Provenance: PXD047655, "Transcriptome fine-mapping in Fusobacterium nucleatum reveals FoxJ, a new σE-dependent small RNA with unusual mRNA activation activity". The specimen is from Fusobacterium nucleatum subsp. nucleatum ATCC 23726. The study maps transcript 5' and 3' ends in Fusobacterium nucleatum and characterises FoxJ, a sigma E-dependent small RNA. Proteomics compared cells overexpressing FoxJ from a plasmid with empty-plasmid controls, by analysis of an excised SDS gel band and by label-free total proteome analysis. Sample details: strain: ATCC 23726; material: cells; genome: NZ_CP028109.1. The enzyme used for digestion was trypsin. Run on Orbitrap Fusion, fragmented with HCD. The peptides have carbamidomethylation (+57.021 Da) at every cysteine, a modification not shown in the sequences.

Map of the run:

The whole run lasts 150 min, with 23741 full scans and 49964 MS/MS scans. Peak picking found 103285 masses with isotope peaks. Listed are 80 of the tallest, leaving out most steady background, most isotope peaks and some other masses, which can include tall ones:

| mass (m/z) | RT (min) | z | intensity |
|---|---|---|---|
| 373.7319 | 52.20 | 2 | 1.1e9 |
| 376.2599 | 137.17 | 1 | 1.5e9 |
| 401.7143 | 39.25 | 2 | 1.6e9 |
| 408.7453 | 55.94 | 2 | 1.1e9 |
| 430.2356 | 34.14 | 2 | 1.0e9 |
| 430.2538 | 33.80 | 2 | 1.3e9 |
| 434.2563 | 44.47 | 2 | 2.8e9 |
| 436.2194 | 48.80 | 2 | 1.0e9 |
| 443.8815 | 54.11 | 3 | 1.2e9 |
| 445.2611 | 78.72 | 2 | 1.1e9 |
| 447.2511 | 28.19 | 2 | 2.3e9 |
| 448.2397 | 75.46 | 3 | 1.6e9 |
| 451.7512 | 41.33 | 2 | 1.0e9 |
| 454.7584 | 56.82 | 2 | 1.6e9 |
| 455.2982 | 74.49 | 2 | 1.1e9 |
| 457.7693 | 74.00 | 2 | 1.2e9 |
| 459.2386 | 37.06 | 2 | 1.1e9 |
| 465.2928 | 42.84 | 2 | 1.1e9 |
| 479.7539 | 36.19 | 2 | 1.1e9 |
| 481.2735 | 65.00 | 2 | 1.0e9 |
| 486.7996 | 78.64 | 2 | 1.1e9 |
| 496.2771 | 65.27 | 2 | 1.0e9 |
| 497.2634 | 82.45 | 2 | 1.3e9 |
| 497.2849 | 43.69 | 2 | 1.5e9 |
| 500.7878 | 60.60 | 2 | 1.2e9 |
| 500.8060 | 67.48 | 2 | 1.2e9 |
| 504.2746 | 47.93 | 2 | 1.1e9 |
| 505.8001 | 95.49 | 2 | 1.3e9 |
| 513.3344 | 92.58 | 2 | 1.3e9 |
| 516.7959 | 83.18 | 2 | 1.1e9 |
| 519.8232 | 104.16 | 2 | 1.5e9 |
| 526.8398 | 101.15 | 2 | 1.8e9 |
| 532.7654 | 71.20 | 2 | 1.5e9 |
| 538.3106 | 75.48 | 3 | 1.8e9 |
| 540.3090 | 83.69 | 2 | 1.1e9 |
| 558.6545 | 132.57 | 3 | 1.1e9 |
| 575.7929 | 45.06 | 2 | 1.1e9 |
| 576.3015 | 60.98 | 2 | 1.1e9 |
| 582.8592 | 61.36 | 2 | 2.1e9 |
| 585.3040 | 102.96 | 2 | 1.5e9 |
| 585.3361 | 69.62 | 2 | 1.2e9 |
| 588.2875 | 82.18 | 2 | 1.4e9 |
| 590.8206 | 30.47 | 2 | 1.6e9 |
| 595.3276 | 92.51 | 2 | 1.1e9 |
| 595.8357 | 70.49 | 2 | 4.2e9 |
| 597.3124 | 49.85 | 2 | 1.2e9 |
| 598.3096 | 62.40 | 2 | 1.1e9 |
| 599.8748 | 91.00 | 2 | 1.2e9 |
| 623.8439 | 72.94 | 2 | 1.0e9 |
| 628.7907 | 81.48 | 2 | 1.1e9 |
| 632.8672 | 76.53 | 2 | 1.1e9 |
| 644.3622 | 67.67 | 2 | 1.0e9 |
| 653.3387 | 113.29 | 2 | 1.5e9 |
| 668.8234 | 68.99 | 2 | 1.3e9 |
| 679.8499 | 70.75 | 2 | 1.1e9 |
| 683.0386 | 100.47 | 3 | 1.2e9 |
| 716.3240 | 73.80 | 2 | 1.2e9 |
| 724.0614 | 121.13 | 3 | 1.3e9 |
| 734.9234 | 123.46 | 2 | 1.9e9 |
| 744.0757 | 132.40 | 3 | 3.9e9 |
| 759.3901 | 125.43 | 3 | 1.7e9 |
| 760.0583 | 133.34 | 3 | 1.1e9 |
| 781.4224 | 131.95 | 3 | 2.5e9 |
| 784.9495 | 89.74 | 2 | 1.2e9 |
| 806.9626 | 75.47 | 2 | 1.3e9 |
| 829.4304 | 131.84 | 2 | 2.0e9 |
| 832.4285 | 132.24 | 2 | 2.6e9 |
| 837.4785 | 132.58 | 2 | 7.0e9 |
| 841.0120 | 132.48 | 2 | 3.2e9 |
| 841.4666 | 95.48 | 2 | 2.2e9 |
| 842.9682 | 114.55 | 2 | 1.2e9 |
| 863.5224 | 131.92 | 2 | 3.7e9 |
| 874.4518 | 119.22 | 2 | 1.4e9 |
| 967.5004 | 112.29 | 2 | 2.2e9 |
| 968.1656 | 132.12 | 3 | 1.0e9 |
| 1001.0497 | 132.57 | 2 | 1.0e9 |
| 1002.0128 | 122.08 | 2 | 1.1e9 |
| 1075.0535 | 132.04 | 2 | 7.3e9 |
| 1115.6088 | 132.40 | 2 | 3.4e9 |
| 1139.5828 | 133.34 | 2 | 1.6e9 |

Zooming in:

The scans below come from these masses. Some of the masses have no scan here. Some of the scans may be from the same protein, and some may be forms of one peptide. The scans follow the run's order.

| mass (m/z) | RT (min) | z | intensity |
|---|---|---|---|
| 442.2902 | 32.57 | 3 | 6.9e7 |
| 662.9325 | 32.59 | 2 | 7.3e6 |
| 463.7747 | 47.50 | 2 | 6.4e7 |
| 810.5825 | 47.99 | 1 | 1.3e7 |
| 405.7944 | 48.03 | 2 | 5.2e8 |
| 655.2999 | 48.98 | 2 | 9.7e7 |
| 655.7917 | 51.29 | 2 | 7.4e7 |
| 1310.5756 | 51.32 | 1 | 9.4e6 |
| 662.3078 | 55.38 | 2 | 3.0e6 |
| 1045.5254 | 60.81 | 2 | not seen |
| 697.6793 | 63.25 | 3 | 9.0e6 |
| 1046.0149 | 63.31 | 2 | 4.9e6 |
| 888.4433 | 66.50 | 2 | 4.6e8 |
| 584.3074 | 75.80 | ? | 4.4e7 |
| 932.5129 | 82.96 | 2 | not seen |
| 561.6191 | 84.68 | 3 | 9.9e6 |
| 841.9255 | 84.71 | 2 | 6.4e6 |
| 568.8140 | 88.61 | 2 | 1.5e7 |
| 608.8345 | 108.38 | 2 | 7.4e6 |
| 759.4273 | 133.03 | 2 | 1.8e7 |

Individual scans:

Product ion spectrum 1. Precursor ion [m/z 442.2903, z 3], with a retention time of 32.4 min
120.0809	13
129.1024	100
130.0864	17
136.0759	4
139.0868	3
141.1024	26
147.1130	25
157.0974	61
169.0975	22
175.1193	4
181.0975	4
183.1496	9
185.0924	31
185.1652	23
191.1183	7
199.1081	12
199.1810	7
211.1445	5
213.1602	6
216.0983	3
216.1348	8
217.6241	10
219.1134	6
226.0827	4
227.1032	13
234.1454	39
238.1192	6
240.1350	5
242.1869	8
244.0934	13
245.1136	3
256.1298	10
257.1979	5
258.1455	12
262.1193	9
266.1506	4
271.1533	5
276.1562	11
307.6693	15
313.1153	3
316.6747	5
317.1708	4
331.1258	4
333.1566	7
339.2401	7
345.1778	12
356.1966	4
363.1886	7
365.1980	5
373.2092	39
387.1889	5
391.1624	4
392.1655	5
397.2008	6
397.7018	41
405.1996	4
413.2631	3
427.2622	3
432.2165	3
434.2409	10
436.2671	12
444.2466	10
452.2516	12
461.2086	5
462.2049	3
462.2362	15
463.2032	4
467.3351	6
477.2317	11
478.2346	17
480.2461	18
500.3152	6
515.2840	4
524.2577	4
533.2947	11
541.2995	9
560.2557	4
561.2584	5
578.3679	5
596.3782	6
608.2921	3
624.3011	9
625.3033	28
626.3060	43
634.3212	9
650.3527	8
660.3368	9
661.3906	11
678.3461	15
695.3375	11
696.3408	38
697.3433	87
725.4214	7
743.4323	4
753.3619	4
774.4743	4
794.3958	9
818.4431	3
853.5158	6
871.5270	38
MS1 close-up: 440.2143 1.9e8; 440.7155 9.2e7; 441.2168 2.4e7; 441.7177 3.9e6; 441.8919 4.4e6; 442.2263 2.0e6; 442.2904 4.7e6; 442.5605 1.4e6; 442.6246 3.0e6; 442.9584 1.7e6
Best match: VLLKPIKKEEK
Match probability: 0.99
Peak labels: y1 +K = 147.1130; y2 +E = 276.1562; y3 +E = 405.1996; y4 +K = 533.2947; y5 +K = 661.3906; y6 +I = 774.4743; y7 +P = 871.5270; y7++ = 436.2671; y8++ +K = 500.3152; b2 +VL = 213.1602; y1-H2O = 129.1024; y1-NH3 = 130.0864; y2-H2O = 258.1455; y3-H2O = 387.1889; y4-H2O = 515.2840; y7-H2O = 853.5158; y7-H2O++ = 427.2622; a2 = 185.1652

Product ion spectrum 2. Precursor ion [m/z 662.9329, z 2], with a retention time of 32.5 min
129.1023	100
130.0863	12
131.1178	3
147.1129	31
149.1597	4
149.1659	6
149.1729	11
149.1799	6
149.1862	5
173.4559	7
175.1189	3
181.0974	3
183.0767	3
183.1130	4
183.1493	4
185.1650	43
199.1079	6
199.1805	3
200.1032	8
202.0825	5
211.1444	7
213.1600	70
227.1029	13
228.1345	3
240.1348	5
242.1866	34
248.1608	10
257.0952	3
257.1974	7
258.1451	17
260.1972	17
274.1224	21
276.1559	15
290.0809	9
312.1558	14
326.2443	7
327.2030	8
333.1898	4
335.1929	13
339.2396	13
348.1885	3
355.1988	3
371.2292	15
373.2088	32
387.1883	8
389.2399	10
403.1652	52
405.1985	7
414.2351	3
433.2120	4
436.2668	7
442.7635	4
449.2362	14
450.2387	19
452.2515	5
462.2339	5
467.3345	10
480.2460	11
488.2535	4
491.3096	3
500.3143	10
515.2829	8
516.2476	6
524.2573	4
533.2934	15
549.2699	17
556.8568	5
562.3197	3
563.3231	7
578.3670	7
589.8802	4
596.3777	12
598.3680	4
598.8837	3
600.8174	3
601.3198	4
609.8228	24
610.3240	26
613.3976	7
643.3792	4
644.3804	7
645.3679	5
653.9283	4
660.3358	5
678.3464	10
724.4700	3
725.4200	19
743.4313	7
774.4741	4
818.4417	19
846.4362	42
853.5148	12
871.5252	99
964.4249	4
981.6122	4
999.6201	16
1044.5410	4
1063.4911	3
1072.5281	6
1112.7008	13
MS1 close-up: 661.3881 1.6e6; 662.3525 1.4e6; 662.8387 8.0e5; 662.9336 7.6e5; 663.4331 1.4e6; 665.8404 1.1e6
Same neutral mass as scan 1, at another charge and at about the same time. The peaks in common include scan 1's y1, y2, y3, y4, y6, y7, y7++ and y8++.
Best match: VLLKPIKKEEK
Match probability: 0.99
Peak labels: y1 +K = 147.1129; y2 +E = 276.1559; y3 +E = 405.1985; y4 +K = 533.2934; y6 +IK = 774.4741; y7 +P = 871.5252; y7++ = 436.2668; y8 +K = 999.6201; y8++ = 500.3143; y9 +L = 1112.7008; y9++ = 556.8568; y10++ +L = 613.3976; b2 +VL = 213.1600; b3 +L = 326.2443; b10++ = 589.8802; y1-H2O = 129.1023; y1-NH3 = 130.0863; y2-H2O = 258.1451; y3-H2O = 387.1883; y4-H2O = 515.2829; y5-H2O = 643.3792; y7-H2O = 853.5148; y8-H2O = 981.6122; y8-H2O++ = 491.3096; a2 = 185.1650; prec-H2O++ = 653.9283; int(LKP) = 339.2396; int(KPIK) = 467.3345; int(PIKKE) = 596.3777; int(PIKKEE) = 725.4200

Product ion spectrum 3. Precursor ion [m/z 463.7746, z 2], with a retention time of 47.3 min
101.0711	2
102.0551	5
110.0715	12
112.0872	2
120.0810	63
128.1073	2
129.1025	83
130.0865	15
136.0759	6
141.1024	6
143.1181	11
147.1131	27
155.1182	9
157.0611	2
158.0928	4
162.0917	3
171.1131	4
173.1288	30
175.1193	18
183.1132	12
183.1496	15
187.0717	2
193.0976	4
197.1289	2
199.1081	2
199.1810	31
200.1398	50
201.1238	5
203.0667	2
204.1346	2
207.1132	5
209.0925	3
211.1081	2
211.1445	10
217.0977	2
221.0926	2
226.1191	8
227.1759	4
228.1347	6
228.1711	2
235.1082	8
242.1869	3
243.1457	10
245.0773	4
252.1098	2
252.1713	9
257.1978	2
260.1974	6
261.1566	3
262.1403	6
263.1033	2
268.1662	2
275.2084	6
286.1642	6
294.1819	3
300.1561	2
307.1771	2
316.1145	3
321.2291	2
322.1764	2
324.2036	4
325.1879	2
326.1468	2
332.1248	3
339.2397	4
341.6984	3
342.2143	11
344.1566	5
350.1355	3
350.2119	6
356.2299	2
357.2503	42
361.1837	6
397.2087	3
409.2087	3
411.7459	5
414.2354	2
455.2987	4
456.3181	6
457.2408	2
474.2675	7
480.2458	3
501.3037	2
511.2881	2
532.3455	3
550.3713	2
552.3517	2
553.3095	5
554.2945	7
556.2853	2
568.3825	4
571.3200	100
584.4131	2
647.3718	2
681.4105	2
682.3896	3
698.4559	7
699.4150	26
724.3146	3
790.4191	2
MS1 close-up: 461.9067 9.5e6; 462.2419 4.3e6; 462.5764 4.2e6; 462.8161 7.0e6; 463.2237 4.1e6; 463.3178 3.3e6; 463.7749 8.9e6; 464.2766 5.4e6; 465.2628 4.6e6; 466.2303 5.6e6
Best match: NIKPIGER
Match probability: 0.99
Peak labels: y1 +R = 175.1193; y3 +GE = 361.1837; y4 +I = 474.2675; y5 +P = 571.3200; y5++ = 286.1642; y6 +K = 699.4150; y6++ = 350.2119; b2 +NI = 228.1347; b3 +K = 356.2299; y1-NH3 = 158.0928; y3-NH3 = 344.1566; y4-NH3 = 457.2408; y5-H2O = 553.3095; y5-NH3 = 554.2945; y6-H2O = 681.4105; y6-NH3 = 682.3896; y6-NH3++ = 341.6984; b2-NH3 = 211.1081; a2 = 200.1398; int(PIG) = 268.1662; int(IGE) = 300.1561; int(IKP) = 339.2397; int(PIGE) = 397.2087; E immonium = 102.0551; R-NH3 immonium = 112.0872

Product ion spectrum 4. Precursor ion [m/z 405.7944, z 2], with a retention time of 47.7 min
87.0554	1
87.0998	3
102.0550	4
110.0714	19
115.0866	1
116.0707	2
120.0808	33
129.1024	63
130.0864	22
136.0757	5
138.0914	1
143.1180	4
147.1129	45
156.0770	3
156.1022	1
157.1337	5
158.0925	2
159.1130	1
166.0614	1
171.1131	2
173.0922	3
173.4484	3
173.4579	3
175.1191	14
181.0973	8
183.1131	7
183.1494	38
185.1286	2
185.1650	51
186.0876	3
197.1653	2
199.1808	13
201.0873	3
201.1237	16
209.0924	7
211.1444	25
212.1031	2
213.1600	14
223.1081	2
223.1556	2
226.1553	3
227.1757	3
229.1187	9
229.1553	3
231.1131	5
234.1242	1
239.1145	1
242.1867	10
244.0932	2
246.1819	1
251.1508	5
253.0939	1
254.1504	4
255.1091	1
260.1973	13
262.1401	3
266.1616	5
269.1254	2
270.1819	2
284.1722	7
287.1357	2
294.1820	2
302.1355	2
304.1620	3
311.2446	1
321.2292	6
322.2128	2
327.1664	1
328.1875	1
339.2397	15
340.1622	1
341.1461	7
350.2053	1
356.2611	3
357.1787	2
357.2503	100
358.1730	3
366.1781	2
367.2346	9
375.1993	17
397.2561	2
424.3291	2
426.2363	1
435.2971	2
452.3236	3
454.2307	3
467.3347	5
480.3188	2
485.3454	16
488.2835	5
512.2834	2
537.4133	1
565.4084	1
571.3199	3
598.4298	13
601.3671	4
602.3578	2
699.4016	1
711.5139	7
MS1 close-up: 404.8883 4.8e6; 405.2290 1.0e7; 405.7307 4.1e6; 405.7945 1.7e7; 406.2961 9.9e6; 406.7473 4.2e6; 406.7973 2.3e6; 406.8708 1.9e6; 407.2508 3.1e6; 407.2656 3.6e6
Against scan 1, this peptide measures about 514.27 Da lighter. Shared peaks include that scan's b2 and y1. Shifted by that mass: that scan's y6 to 260.1973 (y2 here), y7 to 357.2503 (y3 here).
Best match: VLLKPIK
Match probability: 0.95
Peak labels: y1 +K = 147.1129; y2 +I = 260.1973; y3 +P = 357.2503; y4 +K = 485.3454; y5 +L = 598.4298; y6 +L = 711.5139; y6++ = 356.2611; b2 +VL = 213.1600; y1-H2O = 129.1024; y1-NH3 = 130.0864; y2-H2O = 242.1867; y3-H2O = 339.2397; y4-H2O = 467.3347; a2 = 185.1650; int(LLKP) = 452.3236

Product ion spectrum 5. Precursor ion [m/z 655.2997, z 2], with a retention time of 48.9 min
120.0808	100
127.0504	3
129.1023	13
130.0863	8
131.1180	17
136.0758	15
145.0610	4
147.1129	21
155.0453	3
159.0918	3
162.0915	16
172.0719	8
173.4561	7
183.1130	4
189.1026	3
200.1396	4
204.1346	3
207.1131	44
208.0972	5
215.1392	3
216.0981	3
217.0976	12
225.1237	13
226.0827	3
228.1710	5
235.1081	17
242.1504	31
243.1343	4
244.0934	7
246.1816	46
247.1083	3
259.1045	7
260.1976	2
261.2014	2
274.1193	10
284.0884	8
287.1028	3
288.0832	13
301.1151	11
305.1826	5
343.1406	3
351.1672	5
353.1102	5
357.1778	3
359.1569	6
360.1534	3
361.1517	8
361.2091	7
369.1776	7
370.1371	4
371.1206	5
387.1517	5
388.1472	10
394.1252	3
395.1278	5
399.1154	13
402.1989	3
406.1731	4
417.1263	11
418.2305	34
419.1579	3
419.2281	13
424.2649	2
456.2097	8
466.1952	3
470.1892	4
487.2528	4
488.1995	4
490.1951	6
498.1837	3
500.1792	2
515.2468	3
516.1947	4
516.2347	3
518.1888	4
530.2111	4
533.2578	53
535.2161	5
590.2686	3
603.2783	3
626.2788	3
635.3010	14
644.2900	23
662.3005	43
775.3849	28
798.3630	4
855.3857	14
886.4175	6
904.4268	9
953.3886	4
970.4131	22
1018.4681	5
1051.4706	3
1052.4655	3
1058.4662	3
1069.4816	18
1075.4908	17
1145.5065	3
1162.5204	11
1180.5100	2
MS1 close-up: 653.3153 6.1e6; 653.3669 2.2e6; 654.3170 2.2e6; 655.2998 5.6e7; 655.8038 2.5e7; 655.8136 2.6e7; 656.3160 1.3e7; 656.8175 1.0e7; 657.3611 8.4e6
Best match: FSGNEIEDGDVK
Match probability: 0.99
Peak labels: y1 +K = 147.1129; y2 +V = 246.1816; y3 +D = 361.2091; y4 +G = 418.2305; y5 +D = 533.2578; y6 +E = 662.3005; y7 +I = 775.3849; y8 +E = 904.4268; y9 +N = 1018.4681; y10 +G = 1075.4908; y11 +S = 1162.5204; b2 +FS = 235.1081; b4 +GN = 406.1731; b5 +E = 535.2161; y1-H2O = 129.1023; y1-NH3 = 130.0863; y2-H2O = 228.1710; y5-H2O = 515.2468; y5-NH3 = 516.2347; y6-H2O = 644.2900; y8-H2O = 886.4175; y10-NH3 = 1058.4662; y11-NH3 = 1145.5065; b2-H2O = 217.0976; b3-H2O = 274.1193; b5-NH3 = 518.1888; a2 = 207.1131; int(SG-H2O) = 127.0504; int(SG) = 145.0610; int(GN) = 172.0719; int(EI-CO) = 215.1392; int(NE-CO) = 216.0981; int(EI-H2O) = 225.1237; int(NE-H2O) = 226.0827; int(EI) = 243.1343; int(NE) = 244.0934; int(SGN) = 259.1045; int(DGD) = 288.0832; int(GNE) = 301.1151; int(NEI) = 357.1778; int(DGDV) = 387.1517; int(SGNE) = 388.1472; int(EDGD) = 417.1263; F immonium = 120.0808

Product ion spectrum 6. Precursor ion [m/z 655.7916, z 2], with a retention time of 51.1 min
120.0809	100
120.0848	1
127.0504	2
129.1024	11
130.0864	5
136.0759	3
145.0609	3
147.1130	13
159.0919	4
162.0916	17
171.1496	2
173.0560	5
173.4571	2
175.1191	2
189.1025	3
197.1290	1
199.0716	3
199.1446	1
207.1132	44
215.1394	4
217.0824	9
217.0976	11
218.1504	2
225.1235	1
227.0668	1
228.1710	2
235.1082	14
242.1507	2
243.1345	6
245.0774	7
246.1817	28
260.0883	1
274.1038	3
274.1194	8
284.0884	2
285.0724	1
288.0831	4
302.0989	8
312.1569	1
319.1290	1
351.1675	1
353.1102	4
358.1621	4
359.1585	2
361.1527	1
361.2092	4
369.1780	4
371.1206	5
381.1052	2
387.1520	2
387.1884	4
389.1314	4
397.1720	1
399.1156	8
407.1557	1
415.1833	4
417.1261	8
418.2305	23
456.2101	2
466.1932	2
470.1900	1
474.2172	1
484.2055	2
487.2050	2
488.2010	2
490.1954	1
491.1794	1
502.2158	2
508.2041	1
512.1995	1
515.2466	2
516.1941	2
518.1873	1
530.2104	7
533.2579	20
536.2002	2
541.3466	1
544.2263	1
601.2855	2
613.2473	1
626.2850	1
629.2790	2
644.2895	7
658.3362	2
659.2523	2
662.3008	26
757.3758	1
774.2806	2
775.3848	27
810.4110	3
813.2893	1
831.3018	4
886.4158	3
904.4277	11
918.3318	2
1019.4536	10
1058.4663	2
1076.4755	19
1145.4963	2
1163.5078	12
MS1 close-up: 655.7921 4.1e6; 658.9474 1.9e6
Compared with scan 5, this peptide measures about 0.98 Da heavier. Shared peaks include that scan's y1, y2, y3, y4, y5, y6, y7 and y8. Shifted by that mass: scan 5's b4 to 407.1557, b5 to 536.2002, y9 to 1019.4536, y10 to 1076.4755, y11 to 1163.5078.
Best match: FSGN[+0.9840]EIEDGDVK
Match probability: 0.99
Peak labels: y1 +K = 147.1130; y2 +V = 246.1817; y3 +D = 361.2092; y4 +G = 418.2305; y5 +D = 533.2579; y6 +E = 662.3008; y7 +I = 775.3848; y8 +E = 904.4277; y9 +N[+0.9840] = 1019.4536; y10 +G = 1076.4755; y11 +S = 1163.5078; b2 +FS = 235.1082; b4 +GN[+0.9840] = 407.1557; b5 +E = 536.2002; y1-H2O = 129.1024; y1-NH3 = 130.0864; y2-H2O = 228.1710; y5-H2O = 515.2466; y6-H2O = 644.2895; y7-H2O = 757.3758; y8-H2O = 886.4158; y10-H2O = 1058.4663; y11-H2O = 1145.4963; b2-H2O = 217.0976; b3-H2O = 274.1194; b5-H2O = 518.1873; a2 = 207.1132; a5 = 508.2041; int(SG-H2O) = 127.0504; int(SG) = 145.0609; int(GN[+0.9840]) = 173.0560; int(EI-CO) = 215.1394; int(N[+0.9840]E-CO) = 217.0824; int(EI-H2O) = 225.1235; int(N[+0.9840]E-H2O) = 227.0668; int(EI) = 243.1345; int(N[+0.9840]E) = 245.0774; int(SGN[+0.9840]) = 260.0883; int(GN[+0.9840]E-H2O) = 284.0884; int(DGD) = 288.0831; int(GN[+0.9840]E) = 302.0989; int(N[+0.9840]EI) = 358.1621; int(DGDV) = 387.1520; int(SGN[+0.9840]E) = 389.1314; int(GN[+0.9840]EI) = 415.1833; int(EDGD) = 417.1261; int(N[+0.9840]EIE) = 487.2050; F immonium = 120.0809

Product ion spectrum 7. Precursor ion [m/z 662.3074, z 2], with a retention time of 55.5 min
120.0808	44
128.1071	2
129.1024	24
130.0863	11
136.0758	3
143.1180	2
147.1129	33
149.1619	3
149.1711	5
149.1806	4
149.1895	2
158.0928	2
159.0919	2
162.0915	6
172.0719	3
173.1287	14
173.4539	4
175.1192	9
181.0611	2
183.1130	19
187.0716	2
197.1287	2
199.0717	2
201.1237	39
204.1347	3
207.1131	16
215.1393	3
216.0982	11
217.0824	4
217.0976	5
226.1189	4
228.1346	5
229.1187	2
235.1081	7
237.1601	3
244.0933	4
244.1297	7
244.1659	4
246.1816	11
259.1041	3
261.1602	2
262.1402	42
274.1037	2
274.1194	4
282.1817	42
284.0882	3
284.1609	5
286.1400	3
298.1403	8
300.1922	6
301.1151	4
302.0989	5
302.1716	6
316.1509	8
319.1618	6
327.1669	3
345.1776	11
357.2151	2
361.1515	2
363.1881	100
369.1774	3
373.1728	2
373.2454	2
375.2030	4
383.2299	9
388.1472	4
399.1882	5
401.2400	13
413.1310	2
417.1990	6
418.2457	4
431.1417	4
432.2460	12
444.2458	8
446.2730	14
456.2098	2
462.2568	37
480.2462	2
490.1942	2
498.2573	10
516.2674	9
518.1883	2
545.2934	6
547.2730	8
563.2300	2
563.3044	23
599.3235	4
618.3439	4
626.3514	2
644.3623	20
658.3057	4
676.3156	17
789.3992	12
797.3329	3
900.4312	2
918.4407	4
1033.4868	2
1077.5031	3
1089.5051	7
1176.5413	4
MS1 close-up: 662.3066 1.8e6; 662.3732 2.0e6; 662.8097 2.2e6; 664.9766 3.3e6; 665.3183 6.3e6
Best match: FSGNEIEDGDIK
Match probability: 0.90
Other possibilities: FSGNEIEDGIDK 0.10
Peak labels, taking the likeliest candidate: y1 +K = 147.1129; y4 +GDI = 432.2460; y5 +D = 547.2730; y6 +E = 676.3156; y7 +I = 789.3992; y8 +E = 918.4407; y10 +GN = 1089.5051; y11 +S = 1176.5413; b2 +FS = 235.1081; y1-H2O = 129.1024; y1-NH3 = 130.0863; y3-H2O = 357.2151; y6-H2O = 658.3057; y8-H2O = 900.4312; b2-H2O = 217.0976; b3-H2O = 274.1194; b5-NH3 = 518.1883; a2 = 207.1131; int(SGN) = 259.1041; int(EDG-H2O) = 284.0882; int(GDI) = 286.1400; int(GNE) = 301.1151; int(EDG) = 302.0989; int(SGNE) = 388.1472; F immonium = 120.0808

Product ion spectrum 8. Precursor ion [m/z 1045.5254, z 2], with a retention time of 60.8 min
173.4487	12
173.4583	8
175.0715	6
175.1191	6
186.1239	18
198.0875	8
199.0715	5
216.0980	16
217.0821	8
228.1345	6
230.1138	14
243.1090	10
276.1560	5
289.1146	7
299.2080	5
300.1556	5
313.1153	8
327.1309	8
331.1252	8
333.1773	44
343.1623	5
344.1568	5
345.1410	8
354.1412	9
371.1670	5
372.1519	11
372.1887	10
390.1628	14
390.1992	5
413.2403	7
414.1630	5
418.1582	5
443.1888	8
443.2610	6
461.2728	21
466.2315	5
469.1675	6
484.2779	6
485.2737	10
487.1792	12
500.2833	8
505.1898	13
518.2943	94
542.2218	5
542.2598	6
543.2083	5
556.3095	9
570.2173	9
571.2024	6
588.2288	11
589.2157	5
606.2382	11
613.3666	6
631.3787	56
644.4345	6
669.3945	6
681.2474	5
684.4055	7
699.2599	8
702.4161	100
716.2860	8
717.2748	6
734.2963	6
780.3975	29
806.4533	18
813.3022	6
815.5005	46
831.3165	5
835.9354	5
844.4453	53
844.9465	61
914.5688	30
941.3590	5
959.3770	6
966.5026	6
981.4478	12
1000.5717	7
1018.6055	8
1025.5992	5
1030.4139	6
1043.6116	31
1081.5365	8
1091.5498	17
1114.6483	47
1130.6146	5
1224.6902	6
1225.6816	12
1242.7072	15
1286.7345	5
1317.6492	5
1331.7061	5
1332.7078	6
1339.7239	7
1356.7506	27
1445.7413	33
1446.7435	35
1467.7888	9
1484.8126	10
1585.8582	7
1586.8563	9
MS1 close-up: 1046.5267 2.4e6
Best match: SSNTDTQNQAEVIALGKGEK
Match probability: 0.99
Peak labels: y2 +EK = 276.1560; y3 +G = 333.1773; y4 +K = 461.2728; y5 +G = 518.2943; y6 +L = 631.3787; y7 +A = 702.4161; y8 +I = 815.5005; y9 +V = 914.5688; y10 +E = 1043.6116; y11 +A = 1114.6483; y12 +Q = 1242.7072; y13 +N = 1356.7506; y14 +Q = 1484.8126; y15 +T = 1585.8582; b2 +SS = 175.0715; b3 +N = 289.1146; b4 +T = 390.1628; b5 +D = 505.1898; b6 +T = 606.2382; b7 +Q = 734.2963; y4-H2O = 443.2610; y5-H2O = 500.2833; y6-H2O = 613.3666; y7-H2O = 684.4055; y10-H2O = 1025.5992; y12-H2O = 1224.6902; y12-NH3 = 1225.6816; y13-NH3 = 1339.7239; y14-NH3 = 1467.7888; b4-H2O = 372.1519; b5-H2O = 487.1792; b6-H2O = 588.2288; b6-NH3 = 589.2157; b7-H2O = 716.2860; b7-NH3 = 717.2748; b8-NH3 = 831.3165; b9-NH3 = 959.3770; b10-NH3 = 1030.4139; int(GK) = 186.1239; int(NT-H2O) = 198.0875; int(TD-H2O) = 199.0715; int(NT) = 216.0980; int(TD) = 217.0821; int(TQ) = 230.1138; int(QN) = 243.1090; int(LGK) = 299.2080; int(AEV) = 300.1556; int(NTD-H2O) = 313.1153; int(DTQ-H2O) = 327.1309; int(NTD) = 331.1252; int(TQN) = 344.1568; int(DTQ) = 345.1410; int(QNQ) = 371.1670; int(GKGE) = 372.1887; int(AEVI) = 413.2403; int(SNTD) = 418.1582; int(NQAE) = 443.1888; y15 M+1 = 1586.8563

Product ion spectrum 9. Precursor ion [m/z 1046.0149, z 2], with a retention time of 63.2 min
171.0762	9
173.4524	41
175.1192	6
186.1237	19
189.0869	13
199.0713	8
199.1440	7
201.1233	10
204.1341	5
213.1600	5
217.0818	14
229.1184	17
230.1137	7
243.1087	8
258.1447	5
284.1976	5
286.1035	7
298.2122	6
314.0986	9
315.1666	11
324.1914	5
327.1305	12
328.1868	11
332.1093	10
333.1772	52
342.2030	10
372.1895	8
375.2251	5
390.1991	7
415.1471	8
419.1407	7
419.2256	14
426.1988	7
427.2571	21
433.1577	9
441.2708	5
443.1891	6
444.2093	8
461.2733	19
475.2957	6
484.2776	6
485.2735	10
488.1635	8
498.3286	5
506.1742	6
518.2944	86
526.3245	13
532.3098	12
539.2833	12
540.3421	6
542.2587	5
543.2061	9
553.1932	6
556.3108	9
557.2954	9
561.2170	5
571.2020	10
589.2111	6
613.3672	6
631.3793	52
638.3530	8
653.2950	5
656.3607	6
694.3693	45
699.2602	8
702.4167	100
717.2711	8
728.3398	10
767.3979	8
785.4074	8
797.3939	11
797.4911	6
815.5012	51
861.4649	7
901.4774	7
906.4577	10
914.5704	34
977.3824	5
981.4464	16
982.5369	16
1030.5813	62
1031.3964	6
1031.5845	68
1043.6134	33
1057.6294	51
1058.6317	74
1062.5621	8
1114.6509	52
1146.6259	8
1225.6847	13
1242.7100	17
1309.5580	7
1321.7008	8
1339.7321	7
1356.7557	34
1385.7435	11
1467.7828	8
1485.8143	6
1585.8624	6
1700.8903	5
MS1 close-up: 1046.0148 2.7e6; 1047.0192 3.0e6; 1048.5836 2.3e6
Against scan 8, this peptide measures about 0.98 Da heavier. The peaks in common include scan 8's y7, y8, y9, y10, y11, y12, y13 and y15. Shifted by that mass: scan 8's b5 to 506.1742.
Best match: SSN[+0.9840]TDTQNQAEVIALGKGEK
Match probability: 0.95
Peak labels: y3 +GEK = 333.1772; y4 +K = 461.2733; y5 +G = 518.2944; y6 +L = 631.3793; y7 +A = 702.4167; y8 +I = 815.5012; y9 +V = 914.5704; y10 +E = 1043.6134; y11 +A = 1114.6509; y12 +Q = 1242.7100; y13 +N = 1356.7557; y15 +TQ = 1585.8624; y16 +D = 1700.8903; y17++ +T = 901.4774; b5 = 506.1742; b9 = 977.3824; y2-H2O = 258.1447; y3-H2O = 315.1666; y6-H2O = 613.3672; y8-H2O = 797.4911; y12-NH3 = 1225.6847; y13-NH3 = 1339.7321; y14-NH3 = 1467.7828; b5-H2O = 488.1635; b6-H2O = 589.2111; b7-H2O = 717.2711; b10-NH3 = 1031.3964; int(GK) = 186.1237; int(N[+0.9840]T-CO) = 189.0869; int(N[+0.9840]T-H2O) = 199.0713; int(EV-CO) = 201.1233; int(VI) = 213.1600; int(N[+0.9840]T) = 217.0818; int(EV) = 229.1184; int(TQ) = 230.1137; int(QN) = 243.1087; int(VIA) = 284.1976; int(IAL) = 298.2122; int(N[+0.9840]TD-H2O) = 314.0986; int(EVI-H2O) = 324.1914; int(N[+0.9840]TD) = 332.1093; int(EVI) = 342.2030; int(GKGE) = 372.1895; int(SN[+0.9840]TD) = 419.1407; int(N[+0.9840]TDT) = 433.1577; int(NQAE) = 443.1891

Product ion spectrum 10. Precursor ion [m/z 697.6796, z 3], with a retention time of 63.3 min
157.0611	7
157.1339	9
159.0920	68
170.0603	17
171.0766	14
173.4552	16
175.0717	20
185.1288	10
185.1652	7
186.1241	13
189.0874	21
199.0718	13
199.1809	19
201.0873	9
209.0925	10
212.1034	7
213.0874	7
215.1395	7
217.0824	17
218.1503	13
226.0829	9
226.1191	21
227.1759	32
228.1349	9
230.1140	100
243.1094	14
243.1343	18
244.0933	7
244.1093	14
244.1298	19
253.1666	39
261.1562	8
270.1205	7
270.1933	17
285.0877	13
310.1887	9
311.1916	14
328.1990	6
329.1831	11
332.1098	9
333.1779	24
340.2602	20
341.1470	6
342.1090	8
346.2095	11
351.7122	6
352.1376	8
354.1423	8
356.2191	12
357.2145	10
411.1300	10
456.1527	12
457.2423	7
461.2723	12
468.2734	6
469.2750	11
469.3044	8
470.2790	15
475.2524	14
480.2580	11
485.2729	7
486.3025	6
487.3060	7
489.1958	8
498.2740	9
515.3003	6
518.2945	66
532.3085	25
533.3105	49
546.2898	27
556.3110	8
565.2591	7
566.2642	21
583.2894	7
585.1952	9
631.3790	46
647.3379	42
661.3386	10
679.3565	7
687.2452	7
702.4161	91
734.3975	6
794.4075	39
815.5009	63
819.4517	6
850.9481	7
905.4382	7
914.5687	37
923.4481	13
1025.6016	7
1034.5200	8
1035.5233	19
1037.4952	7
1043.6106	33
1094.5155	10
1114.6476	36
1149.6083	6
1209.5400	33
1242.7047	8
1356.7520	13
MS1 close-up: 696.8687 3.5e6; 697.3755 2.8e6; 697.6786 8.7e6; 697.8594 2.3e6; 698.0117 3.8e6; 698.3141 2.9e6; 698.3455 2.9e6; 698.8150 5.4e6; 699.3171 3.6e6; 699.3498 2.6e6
The same neutral mass as scan 9, in a different charge state and at about the same time. Shared peaks include scan 9's y6, y7, y8, y9, y10, y11, y12 and y13.
Best match: SSN[+0.9840]TDTQNQAEVIALGKGEK
Match probability: 0.95
Peak labels: y3 +GEK = 333.1779; y4 +K = 461.2723; y5 +G = 518.2945; y6 +L = 631.3790; y7 +A = 702.4161; y7++ = 351.7122; y8 +I = 815.5009; y9 +V = 914.5687; y10 +E = 1043.6106; y11 +A = 1114.6476; y12 +Q = 1242.7047; y13 +N = 1356.7520; y16++ +DTQ = 850.9481; b2 +SS = 175.0717; y10-H2O = 1025.6016; y14-NH3++ = 734.3975; b2-H2O = 157.0611; int(N[+0.9840]TD) = 332.1098

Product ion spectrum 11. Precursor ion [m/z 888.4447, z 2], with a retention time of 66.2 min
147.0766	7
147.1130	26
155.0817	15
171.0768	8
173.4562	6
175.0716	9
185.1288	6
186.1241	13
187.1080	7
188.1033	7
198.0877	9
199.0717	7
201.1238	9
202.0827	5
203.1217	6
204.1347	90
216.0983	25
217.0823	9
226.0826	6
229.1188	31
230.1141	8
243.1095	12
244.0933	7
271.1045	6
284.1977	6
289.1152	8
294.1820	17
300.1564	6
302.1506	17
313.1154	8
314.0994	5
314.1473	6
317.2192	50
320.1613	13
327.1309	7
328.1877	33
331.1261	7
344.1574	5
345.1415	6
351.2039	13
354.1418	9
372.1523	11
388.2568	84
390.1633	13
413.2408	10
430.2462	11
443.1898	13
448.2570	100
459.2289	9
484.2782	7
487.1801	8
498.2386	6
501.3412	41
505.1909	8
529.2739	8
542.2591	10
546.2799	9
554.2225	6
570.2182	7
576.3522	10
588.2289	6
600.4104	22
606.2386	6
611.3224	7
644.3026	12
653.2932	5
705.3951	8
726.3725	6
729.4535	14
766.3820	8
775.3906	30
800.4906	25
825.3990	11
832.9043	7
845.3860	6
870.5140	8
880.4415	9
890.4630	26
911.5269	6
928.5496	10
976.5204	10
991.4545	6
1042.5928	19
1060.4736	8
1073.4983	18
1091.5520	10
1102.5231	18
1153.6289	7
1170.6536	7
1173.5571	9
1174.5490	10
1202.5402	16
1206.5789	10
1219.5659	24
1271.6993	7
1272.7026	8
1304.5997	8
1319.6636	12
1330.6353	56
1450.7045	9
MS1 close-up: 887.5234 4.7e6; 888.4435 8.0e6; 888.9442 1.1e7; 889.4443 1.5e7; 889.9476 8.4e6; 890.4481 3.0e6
Against scan 8, the neutral mass is about 314.16 Da lighter. Recurring here: scan 8's b2, b3, b4, b5 and b6. Shifted by that mass: that scan's y4 to 147.1130 (y1 here), y5 to 204.1347 (y2 here), y6 to 317.2192 (y3 here), y7 to 388.2568 (y4 here), y8 to 501.3412 (y5 here).
Best match: SSNTDTQNQAEVIALGK
Match probability: 0.99
Peak labels: y1 +K = 147.1130; y2 +G = 204.1347; y3 +L = 317.2192; y4 +A = 388.2568; y5 +I = 501.3412; y6 +V = 600.4104; y7 +E = 729.4535; y8 +A = 800.4906; y9 +Q = 928.5496; y10 +N = 1042.5928; y11 +Q = 1170.6536; y12 +T = 1271.6993; b2 +SS = 175.0716; b3 +N = 289.1152; b4 +T = 390.1633; b5 +D = 505.1909; b6 +T = 606.2386; y2-H2O = 186.1241; y2-NH3 = 187.1080; y9-NH3 = 911.5269; y11-NH3 = 1153.6289; b3-H2O = 271.1045; b4-H2O = 372.1523; b5-H2O = 487.1801; b6-H2O = 588.2289; a2 = 147.0766; int(VIA) = 284.1977; int(AEV) = 300.1564; int(NTD-H2O) = 313.1154; int(NQA) = 314.1473; int(DTQ-H2O) = 327.1309; int(NTD) = 331.1261; int(TQN) = 344.1574; int(DTQ) = 345.1415; int(AEVI) = 413.2408; int(NQAE) = 443.1898; y12 M+1 = 1272.7026

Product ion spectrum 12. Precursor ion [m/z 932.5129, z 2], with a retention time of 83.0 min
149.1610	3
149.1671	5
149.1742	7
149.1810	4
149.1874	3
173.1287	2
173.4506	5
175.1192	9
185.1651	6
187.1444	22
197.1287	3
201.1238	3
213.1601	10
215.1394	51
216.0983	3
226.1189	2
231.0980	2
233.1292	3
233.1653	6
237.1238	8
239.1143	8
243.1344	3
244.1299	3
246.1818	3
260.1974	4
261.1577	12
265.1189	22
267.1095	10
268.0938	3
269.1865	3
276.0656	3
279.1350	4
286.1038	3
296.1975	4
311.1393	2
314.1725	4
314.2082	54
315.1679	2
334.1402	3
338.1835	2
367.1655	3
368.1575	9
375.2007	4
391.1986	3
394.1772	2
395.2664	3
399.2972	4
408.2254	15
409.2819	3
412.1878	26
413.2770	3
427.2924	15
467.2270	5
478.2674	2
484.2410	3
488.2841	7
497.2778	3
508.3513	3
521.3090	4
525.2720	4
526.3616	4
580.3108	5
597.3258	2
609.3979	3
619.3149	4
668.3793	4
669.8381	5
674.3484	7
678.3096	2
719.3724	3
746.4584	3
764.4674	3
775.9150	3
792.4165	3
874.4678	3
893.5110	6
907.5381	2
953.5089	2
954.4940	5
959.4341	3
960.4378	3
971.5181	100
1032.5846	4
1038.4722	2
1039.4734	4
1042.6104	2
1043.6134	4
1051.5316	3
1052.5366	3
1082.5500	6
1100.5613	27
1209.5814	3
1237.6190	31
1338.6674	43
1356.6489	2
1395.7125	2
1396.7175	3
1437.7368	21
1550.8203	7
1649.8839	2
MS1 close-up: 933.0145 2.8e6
Best match: TIVIVTHEPSIGEIAER
Match probability: 0.99
Peak labels: y1 +R = 175.1192; y3 +AE = 375.2007; y4 +I = 488.2841; y6 +GE = 674.3484; y8 +SI = 874.4678; y9 +P = 971.5181; y10 +E = 1100.5613; y11 +H = 1237.6190; y11++ = 619.3149; y12 +T = 1338.6674; y12++ = 669.8381; y13 +V = 1437.7368; y13++ = 719.3724; y14 +I = 1550.8203; y14++ = 775.9150; y15 +V = 1649.8839; b2 +TI = 215.1394; b3 +V = 314.2082; b4 +I = 427.2924; b5 +V = 526.3616; b7 +TH = 764.4674; b8 +E = 893.5110; y9-H2O = 953.5089; y9-NH3 = 954.4940; y10-H2O = 1082.5500; b2-H2O = 197.1287; b3-H2O = 296.1975; b4-H2O = 409.2819; b5-H2O = 508.3513; b6-H2O = 609.3979; b7-H2O = 746.4584; a2 = 187.1444; a4 = 399.2972; int(VT-CO) = 173.1287; int(IV-CO) = 185.1651; int(VT) = 201.1238; int(IV) = 213.1601; int(TH) = 239.1143; int(EI) = 243.1344; int(HE) = 267.1095; int(EIA) = 314.1725; int(VTH) = 338.1835; int(THE) = 368.1575; int(VIVT) = 413.2770; int(VTHE) = 467.2270; int(PSIGE) = 484.2410; int(PSIGEI) = 597.3258

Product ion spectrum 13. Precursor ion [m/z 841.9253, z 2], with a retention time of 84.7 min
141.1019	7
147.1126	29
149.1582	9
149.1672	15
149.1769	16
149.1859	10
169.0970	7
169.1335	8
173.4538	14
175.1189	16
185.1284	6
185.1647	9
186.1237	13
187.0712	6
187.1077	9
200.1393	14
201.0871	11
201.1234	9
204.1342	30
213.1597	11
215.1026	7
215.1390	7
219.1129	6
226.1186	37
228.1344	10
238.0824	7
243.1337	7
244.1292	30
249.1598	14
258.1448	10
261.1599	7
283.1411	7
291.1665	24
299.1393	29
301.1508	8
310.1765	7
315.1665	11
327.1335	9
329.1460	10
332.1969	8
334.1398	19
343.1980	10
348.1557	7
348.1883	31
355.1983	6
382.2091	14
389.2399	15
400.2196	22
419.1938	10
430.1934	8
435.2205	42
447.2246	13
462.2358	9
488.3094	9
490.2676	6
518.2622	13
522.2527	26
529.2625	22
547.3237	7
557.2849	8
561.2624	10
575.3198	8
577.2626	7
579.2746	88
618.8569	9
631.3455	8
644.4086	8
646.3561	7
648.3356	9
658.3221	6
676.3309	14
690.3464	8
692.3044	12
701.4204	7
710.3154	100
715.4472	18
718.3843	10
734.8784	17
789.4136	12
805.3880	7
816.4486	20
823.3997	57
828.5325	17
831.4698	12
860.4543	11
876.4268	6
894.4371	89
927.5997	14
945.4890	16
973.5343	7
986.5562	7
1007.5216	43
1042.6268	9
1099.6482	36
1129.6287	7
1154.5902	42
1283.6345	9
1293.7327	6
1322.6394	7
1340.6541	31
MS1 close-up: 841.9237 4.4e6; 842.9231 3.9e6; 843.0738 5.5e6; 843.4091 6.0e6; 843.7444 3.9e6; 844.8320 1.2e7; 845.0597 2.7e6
Best match: VDKGEFLAIMGSSGSGK
Match probability: 0.99
Peak labels: y1 +K = 147.1126; y2 +G = 204.1342; y3 +S = 291.1665; y4 +G = 348.1883; y5 +S = 435.2205; y6 +S = 522.2527; y7 +G = 579.2746; y8 +M = 710.3154; y9 +I = 823.3997; y10 +A = 894.4371; y11 +L = 1007.5216; y12 +F = 1154.5902; y13 +E = 1283.6345; y14 +G = 1340.6541; y15++ +K = 734.8784; b2 +VD = 215.1026; b3 +K = 343.1980; b4 +G = 400.2196; b5 +E = 529.2625; b6 +F = 676.3309; b7 +L = 789.4136; b8 +A = 860.4543; b9 +I = 973.5343; y2-H2O = 186.1237; y7-H2O = 561.2624; y8-H2O = 692.3044; y9-H2O = 805.3880; y10-H2O = 876.4268; y14-H2O = 1322.6394; b4-H2O = 382.2091; b6-H2O = 658.3221; a2 = 187.1077; a6 = 648.3356; int(LA) = 185.1284; int(GE) = 187.0712; int(DK) = 244.1292; int(FL) = 261.1599; int(DKG) = 301.1508; int(KGE) = 315.1665; int(FLA) = 332.1969; int(GEF) = 334.1398; int(DKGE) = 430.1934; int(GEFL) = 447.2246; int(KGEF) = 462.2358

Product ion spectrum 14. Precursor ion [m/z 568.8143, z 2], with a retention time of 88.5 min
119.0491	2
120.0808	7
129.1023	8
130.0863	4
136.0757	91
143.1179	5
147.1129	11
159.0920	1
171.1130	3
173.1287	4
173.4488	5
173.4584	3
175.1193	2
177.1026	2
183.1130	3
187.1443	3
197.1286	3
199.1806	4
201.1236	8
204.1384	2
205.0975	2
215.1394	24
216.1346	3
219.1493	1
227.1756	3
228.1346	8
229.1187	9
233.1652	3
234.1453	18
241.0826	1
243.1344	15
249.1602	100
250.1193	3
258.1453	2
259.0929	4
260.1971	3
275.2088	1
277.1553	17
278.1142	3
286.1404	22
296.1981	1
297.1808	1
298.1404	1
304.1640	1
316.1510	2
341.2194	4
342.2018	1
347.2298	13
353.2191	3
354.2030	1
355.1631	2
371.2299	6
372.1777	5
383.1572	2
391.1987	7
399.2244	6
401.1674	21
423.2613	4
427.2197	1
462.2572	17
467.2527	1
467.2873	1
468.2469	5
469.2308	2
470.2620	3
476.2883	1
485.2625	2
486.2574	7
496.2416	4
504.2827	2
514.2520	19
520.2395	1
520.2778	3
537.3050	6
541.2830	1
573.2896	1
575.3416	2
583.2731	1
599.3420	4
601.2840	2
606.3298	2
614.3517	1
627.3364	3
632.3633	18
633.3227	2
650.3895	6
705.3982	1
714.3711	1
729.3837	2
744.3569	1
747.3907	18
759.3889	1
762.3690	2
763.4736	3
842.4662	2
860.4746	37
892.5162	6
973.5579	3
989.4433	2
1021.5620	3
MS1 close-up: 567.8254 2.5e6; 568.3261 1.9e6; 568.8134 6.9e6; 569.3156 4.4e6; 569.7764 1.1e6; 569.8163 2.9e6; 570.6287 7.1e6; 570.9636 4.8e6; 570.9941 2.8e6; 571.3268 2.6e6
Best match: YILDGIDISK
Match probability: 0.99
Peak labels: y1 +K = 147.1129; y2 +S = 234.1453; y3 +I = 347.2298; y4 +D = 462.2572; y5 +I = 575.3416; y6 +G = 632.3633; y7 +D = 747.3907; y8 +L = 860.4746; y9 +I = 973.5579; b2 +YI = 277.1553; y1-H2O = 129.1023; y1-NH3 = 130.0863; y2-H2O = 216.1346; y6-H2O = 614.3517; y7-H2O = 729.3837; y8-H2O = 842.4662; a2 = 249.1602; int(GI-CO) = 143.1179; int(GI) = 171.1130; int(IS-CO) = 173.1287; int(IS-H2O) = 183.1130; int(IL-CO) = 199.1806; int(IS) = 201.1236; int(IL) = 227.1756; int(LD) = 229.1187; int(LDG) = 286.1404; int(DIS-H2O) = 298.1404; int(DIS) = 316.1510; int(ILD) = 342.2018; int(ILDG) = 399.2244; int(DGID) = 401.1674; Y immonium = 136.0757
Probable co-eluting peptide: IEEIINYIK, 2+, precursor 567.82. Ions: b2 = 243.1344; y2 = 260.1971; b3 = 372.1777; y3 = 423.2613; b4 = 485.2625; y4 = 537.3050; y5 = 650.3895; y6 = 763.4736; y7 = 892.5162; y8 = 1021.5620

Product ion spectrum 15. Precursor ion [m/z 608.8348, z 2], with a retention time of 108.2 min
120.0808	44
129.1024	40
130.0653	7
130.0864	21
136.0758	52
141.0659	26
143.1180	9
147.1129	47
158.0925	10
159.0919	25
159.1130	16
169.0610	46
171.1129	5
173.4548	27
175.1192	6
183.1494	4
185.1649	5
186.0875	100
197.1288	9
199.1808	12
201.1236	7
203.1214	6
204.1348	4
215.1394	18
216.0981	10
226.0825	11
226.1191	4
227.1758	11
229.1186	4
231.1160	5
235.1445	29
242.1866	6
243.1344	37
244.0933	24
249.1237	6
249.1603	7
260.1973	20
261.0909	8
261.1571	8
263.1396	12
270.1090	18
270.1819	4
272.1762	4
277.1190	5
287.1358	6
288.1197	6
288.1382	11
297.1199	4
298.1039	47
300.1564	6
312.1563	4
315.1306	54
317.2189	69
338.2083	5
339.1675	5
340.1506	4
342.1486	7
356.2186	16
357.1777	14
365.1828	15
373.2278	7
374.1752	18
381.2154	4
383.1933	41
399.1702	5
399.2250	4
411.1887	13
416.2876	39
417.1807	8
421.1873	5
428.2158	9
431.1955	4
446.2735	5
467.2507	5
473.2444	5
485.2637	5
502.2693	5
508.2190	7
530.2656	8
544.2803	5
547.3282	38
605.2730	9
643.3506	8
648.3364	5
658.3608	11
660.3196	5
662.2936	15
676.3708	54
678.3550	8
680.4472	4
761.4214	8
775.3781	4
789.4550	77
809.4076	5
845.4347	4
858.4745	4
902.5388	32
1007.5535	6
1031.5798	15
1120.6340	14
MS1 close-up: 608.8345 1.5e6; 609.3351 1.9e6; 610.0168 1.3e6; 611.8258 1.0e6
Best match: ANELLEMVGLK
Match probability: 0.99
Peak labels: y1 +K = 147.1129; y2 +L = 260.1973; y3 +G = 317.2189; y4 +V = 416.2876; y5 +M = 547.3282; y6 +E = 676.3708; y7 +L = 789.4550; y8 +L = 902.5388; y9 +E = 1031.5798; b2 +AN = 186.0875; b3 +E = 315.1306; b4 +L = 428.2158; y1-H2O = 129.1024; y1-NH3 = 130.0864; y2-H2O = 242.1866; y6-H2O = 658.3608; b2-NH3 = 169.0610; b3-H2O = 297.1199; b3-NH3 = 298.1039; b4-NH3 = 411.1887; a2 = 158.0925; a3 = 287.1358; int(GL-CO) = 143.1180; int(GL) = 171.1129; int(LL-CO) = 199.1808; int(MV-CO) = 203.1214; int(EL-CO) = 215.1394; int(NE-CO) = 216.0981; int(NE-H2O) = 226.0825; int(LL) = 227.1758; int(MV) = 231.1160; int(EL) = 243.1344; int(NE) = 244.0933; int(EM) = 261.0909; int(VGL) = 270.1819; int(MVG) = 288.1382; int(ELL-H2O) = 338.2083; int(NEL-H2O) = 339.1675; int(ELL) = 356.2186; int(NEL) = 357.1777; int(LEM) = 374.1752; int(EMVG) = 417.1807; int(LEMV) = 473.2444; int(ELLE) = 485.2637

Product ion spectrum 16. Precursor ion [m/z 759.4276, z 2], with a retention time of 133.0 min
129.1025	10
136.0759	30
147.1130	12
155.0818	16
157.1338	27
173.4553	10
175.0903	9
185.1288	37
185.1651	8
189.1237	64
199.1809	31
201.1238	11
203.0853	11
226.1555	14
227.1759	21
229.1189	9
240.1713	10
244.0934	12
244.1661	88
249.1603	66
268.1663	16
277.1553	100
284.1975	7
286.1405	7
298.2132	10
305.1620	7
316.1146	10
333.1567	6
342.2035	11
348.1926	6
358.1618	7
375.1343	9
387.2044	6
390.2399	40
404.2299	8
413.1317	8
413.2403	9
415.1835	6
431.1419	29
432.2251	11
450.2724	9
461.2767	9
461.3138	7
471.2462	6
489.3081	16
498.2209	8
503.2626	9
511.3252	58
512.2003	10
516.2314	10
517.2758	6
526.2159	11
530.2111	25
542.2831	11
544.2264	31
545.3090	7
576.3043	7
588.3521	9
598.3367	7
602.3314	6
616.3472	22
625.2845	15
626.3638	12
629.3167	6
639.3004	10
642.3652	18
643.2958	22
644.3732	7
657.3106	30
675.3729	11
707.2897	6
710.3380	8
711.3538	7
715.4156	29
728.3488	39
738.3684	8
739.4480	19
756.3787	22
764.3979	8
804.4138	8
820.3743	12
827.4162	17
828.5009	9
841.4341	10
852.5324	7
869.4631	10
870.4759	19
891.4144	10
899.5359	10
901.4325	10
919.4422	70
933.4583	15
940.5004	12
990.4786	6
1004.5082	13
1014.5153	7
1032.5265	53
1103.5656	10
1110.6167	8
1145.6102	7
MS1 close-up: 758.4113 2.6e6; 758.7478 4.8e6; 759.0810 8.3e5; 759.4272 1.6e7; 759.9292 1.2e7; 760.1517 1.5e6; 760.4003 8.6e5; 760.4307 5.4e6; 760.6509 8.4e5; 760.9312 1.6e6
Best match: YLIVN[+0.9840]AEDILAIIG
Match probability: 0.95
Peak labels: y2 +IG = 189.1237; b2 +YL = 277.1553; b3 +I = 390.2399; b4 +V = 489.3081; b6 +N[+0.9840]A = 675.3729; b7 +E = 804.4138; b8 +D = 919.4422; b9 +I = 1032.5265; b10 +L = 1145.6102; y3-H2O = 284.1975; y11-H2O = 1110.6167; b8-H2O = 901.4325; b9-H2O = 1014.5153; a2 = 249.1603; a4 = 461.3138; int(VN[+0.9840]A) = 286.1405; int(ILA) = 298.2132; int(N[+0.9840]AE) = 316.1146; int(DIL) = 342.2035; int(EDI) = 358.1618; int(DILA) = 413.2403; int(VN[+0.9840]AE) = 415.1835; int(N[+0.9840]AED) = 431.1419; int(EDIL) = 471.2462; Y immonium = 136.0759

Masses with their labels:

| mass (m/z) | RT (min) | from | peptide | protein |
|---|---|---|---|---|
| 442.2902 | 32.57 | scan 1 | VLLKPIKKEEK | groES |
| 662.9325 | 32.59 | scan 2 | VLLKPIKKEEK | groES |
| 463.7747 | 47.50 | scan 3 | NIKPIGER | groES |
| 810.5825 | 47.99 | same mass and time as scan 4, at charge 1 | VLLKPIK | groES |
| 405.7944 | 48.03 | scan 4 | VLLKPIK | groES |
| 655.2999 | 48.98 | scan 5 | FSGNEIEDGDVK | groES |
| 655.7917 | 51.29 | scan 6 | FSGN[+0.9840]EIEDGDVK | groES |
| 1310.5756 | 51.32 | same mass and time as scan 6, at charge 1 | FSGN[+0.9840]EIEDGDVK | groES |
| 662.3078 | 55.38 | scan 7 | FSGNEIEDGDIK | a variant or close relative of groES |
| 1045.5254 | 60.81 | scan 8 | SSNTDTQNQAEVIALGKGEK | groES |
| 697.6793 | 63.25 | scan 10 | SSN[+0.9840]TDTQNQAEVIALGKGEK | groES |
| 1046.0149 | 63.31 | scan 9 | SSN[+0.9840]TDTQNQAEVIALGKGEK | groES |
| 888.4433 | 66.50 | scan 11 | SSNTDTQNQAEVIALGK | groES |
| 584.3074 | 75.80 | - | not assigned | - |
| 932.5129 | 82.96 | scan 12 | TIVIVTHEPSIGEIAER | ABC transporter, ATP-binding protein (D5RDQ7) |
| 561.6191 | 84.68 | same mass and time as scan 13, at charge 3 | VDKGEFLAIMGSSGSGK | ABC transporter, ATP-binding protein (D5RDQ7) |
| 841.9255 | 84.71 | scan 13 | VDKGEFLAIMGSSGSGK | ABC transporter, ATP-binding protein (D5RDQ7) |
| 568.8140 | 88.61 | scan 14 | YILDGIDISK | ABC transporter, ATP-binding protein (D5RDQ7) |
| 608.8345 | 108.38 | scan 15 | ANELLEMVGLK | ABC transporter, ATP-binding protein (D5RDQ7) |
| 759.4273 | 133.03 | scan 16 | YLIVN[+0.9840]AEDILAIIG | groES |

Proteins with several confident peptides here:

- Scans 1, 2, 3, 4, 5, 6, 7, 8, 9, 10, 11 and 16: 8 peptides of Co-chaperonin GroES (groES, Q8R5X6) or of its close relatives.
- Scans 12, 13, 14 and 15: 4 peptides of ABC transporter, ATP-binding protein (HMPREF0397_1342, D5RDQ7). These scans cover residues 29-45, 63-72, 123-133 and 194-210 of its 220 residues.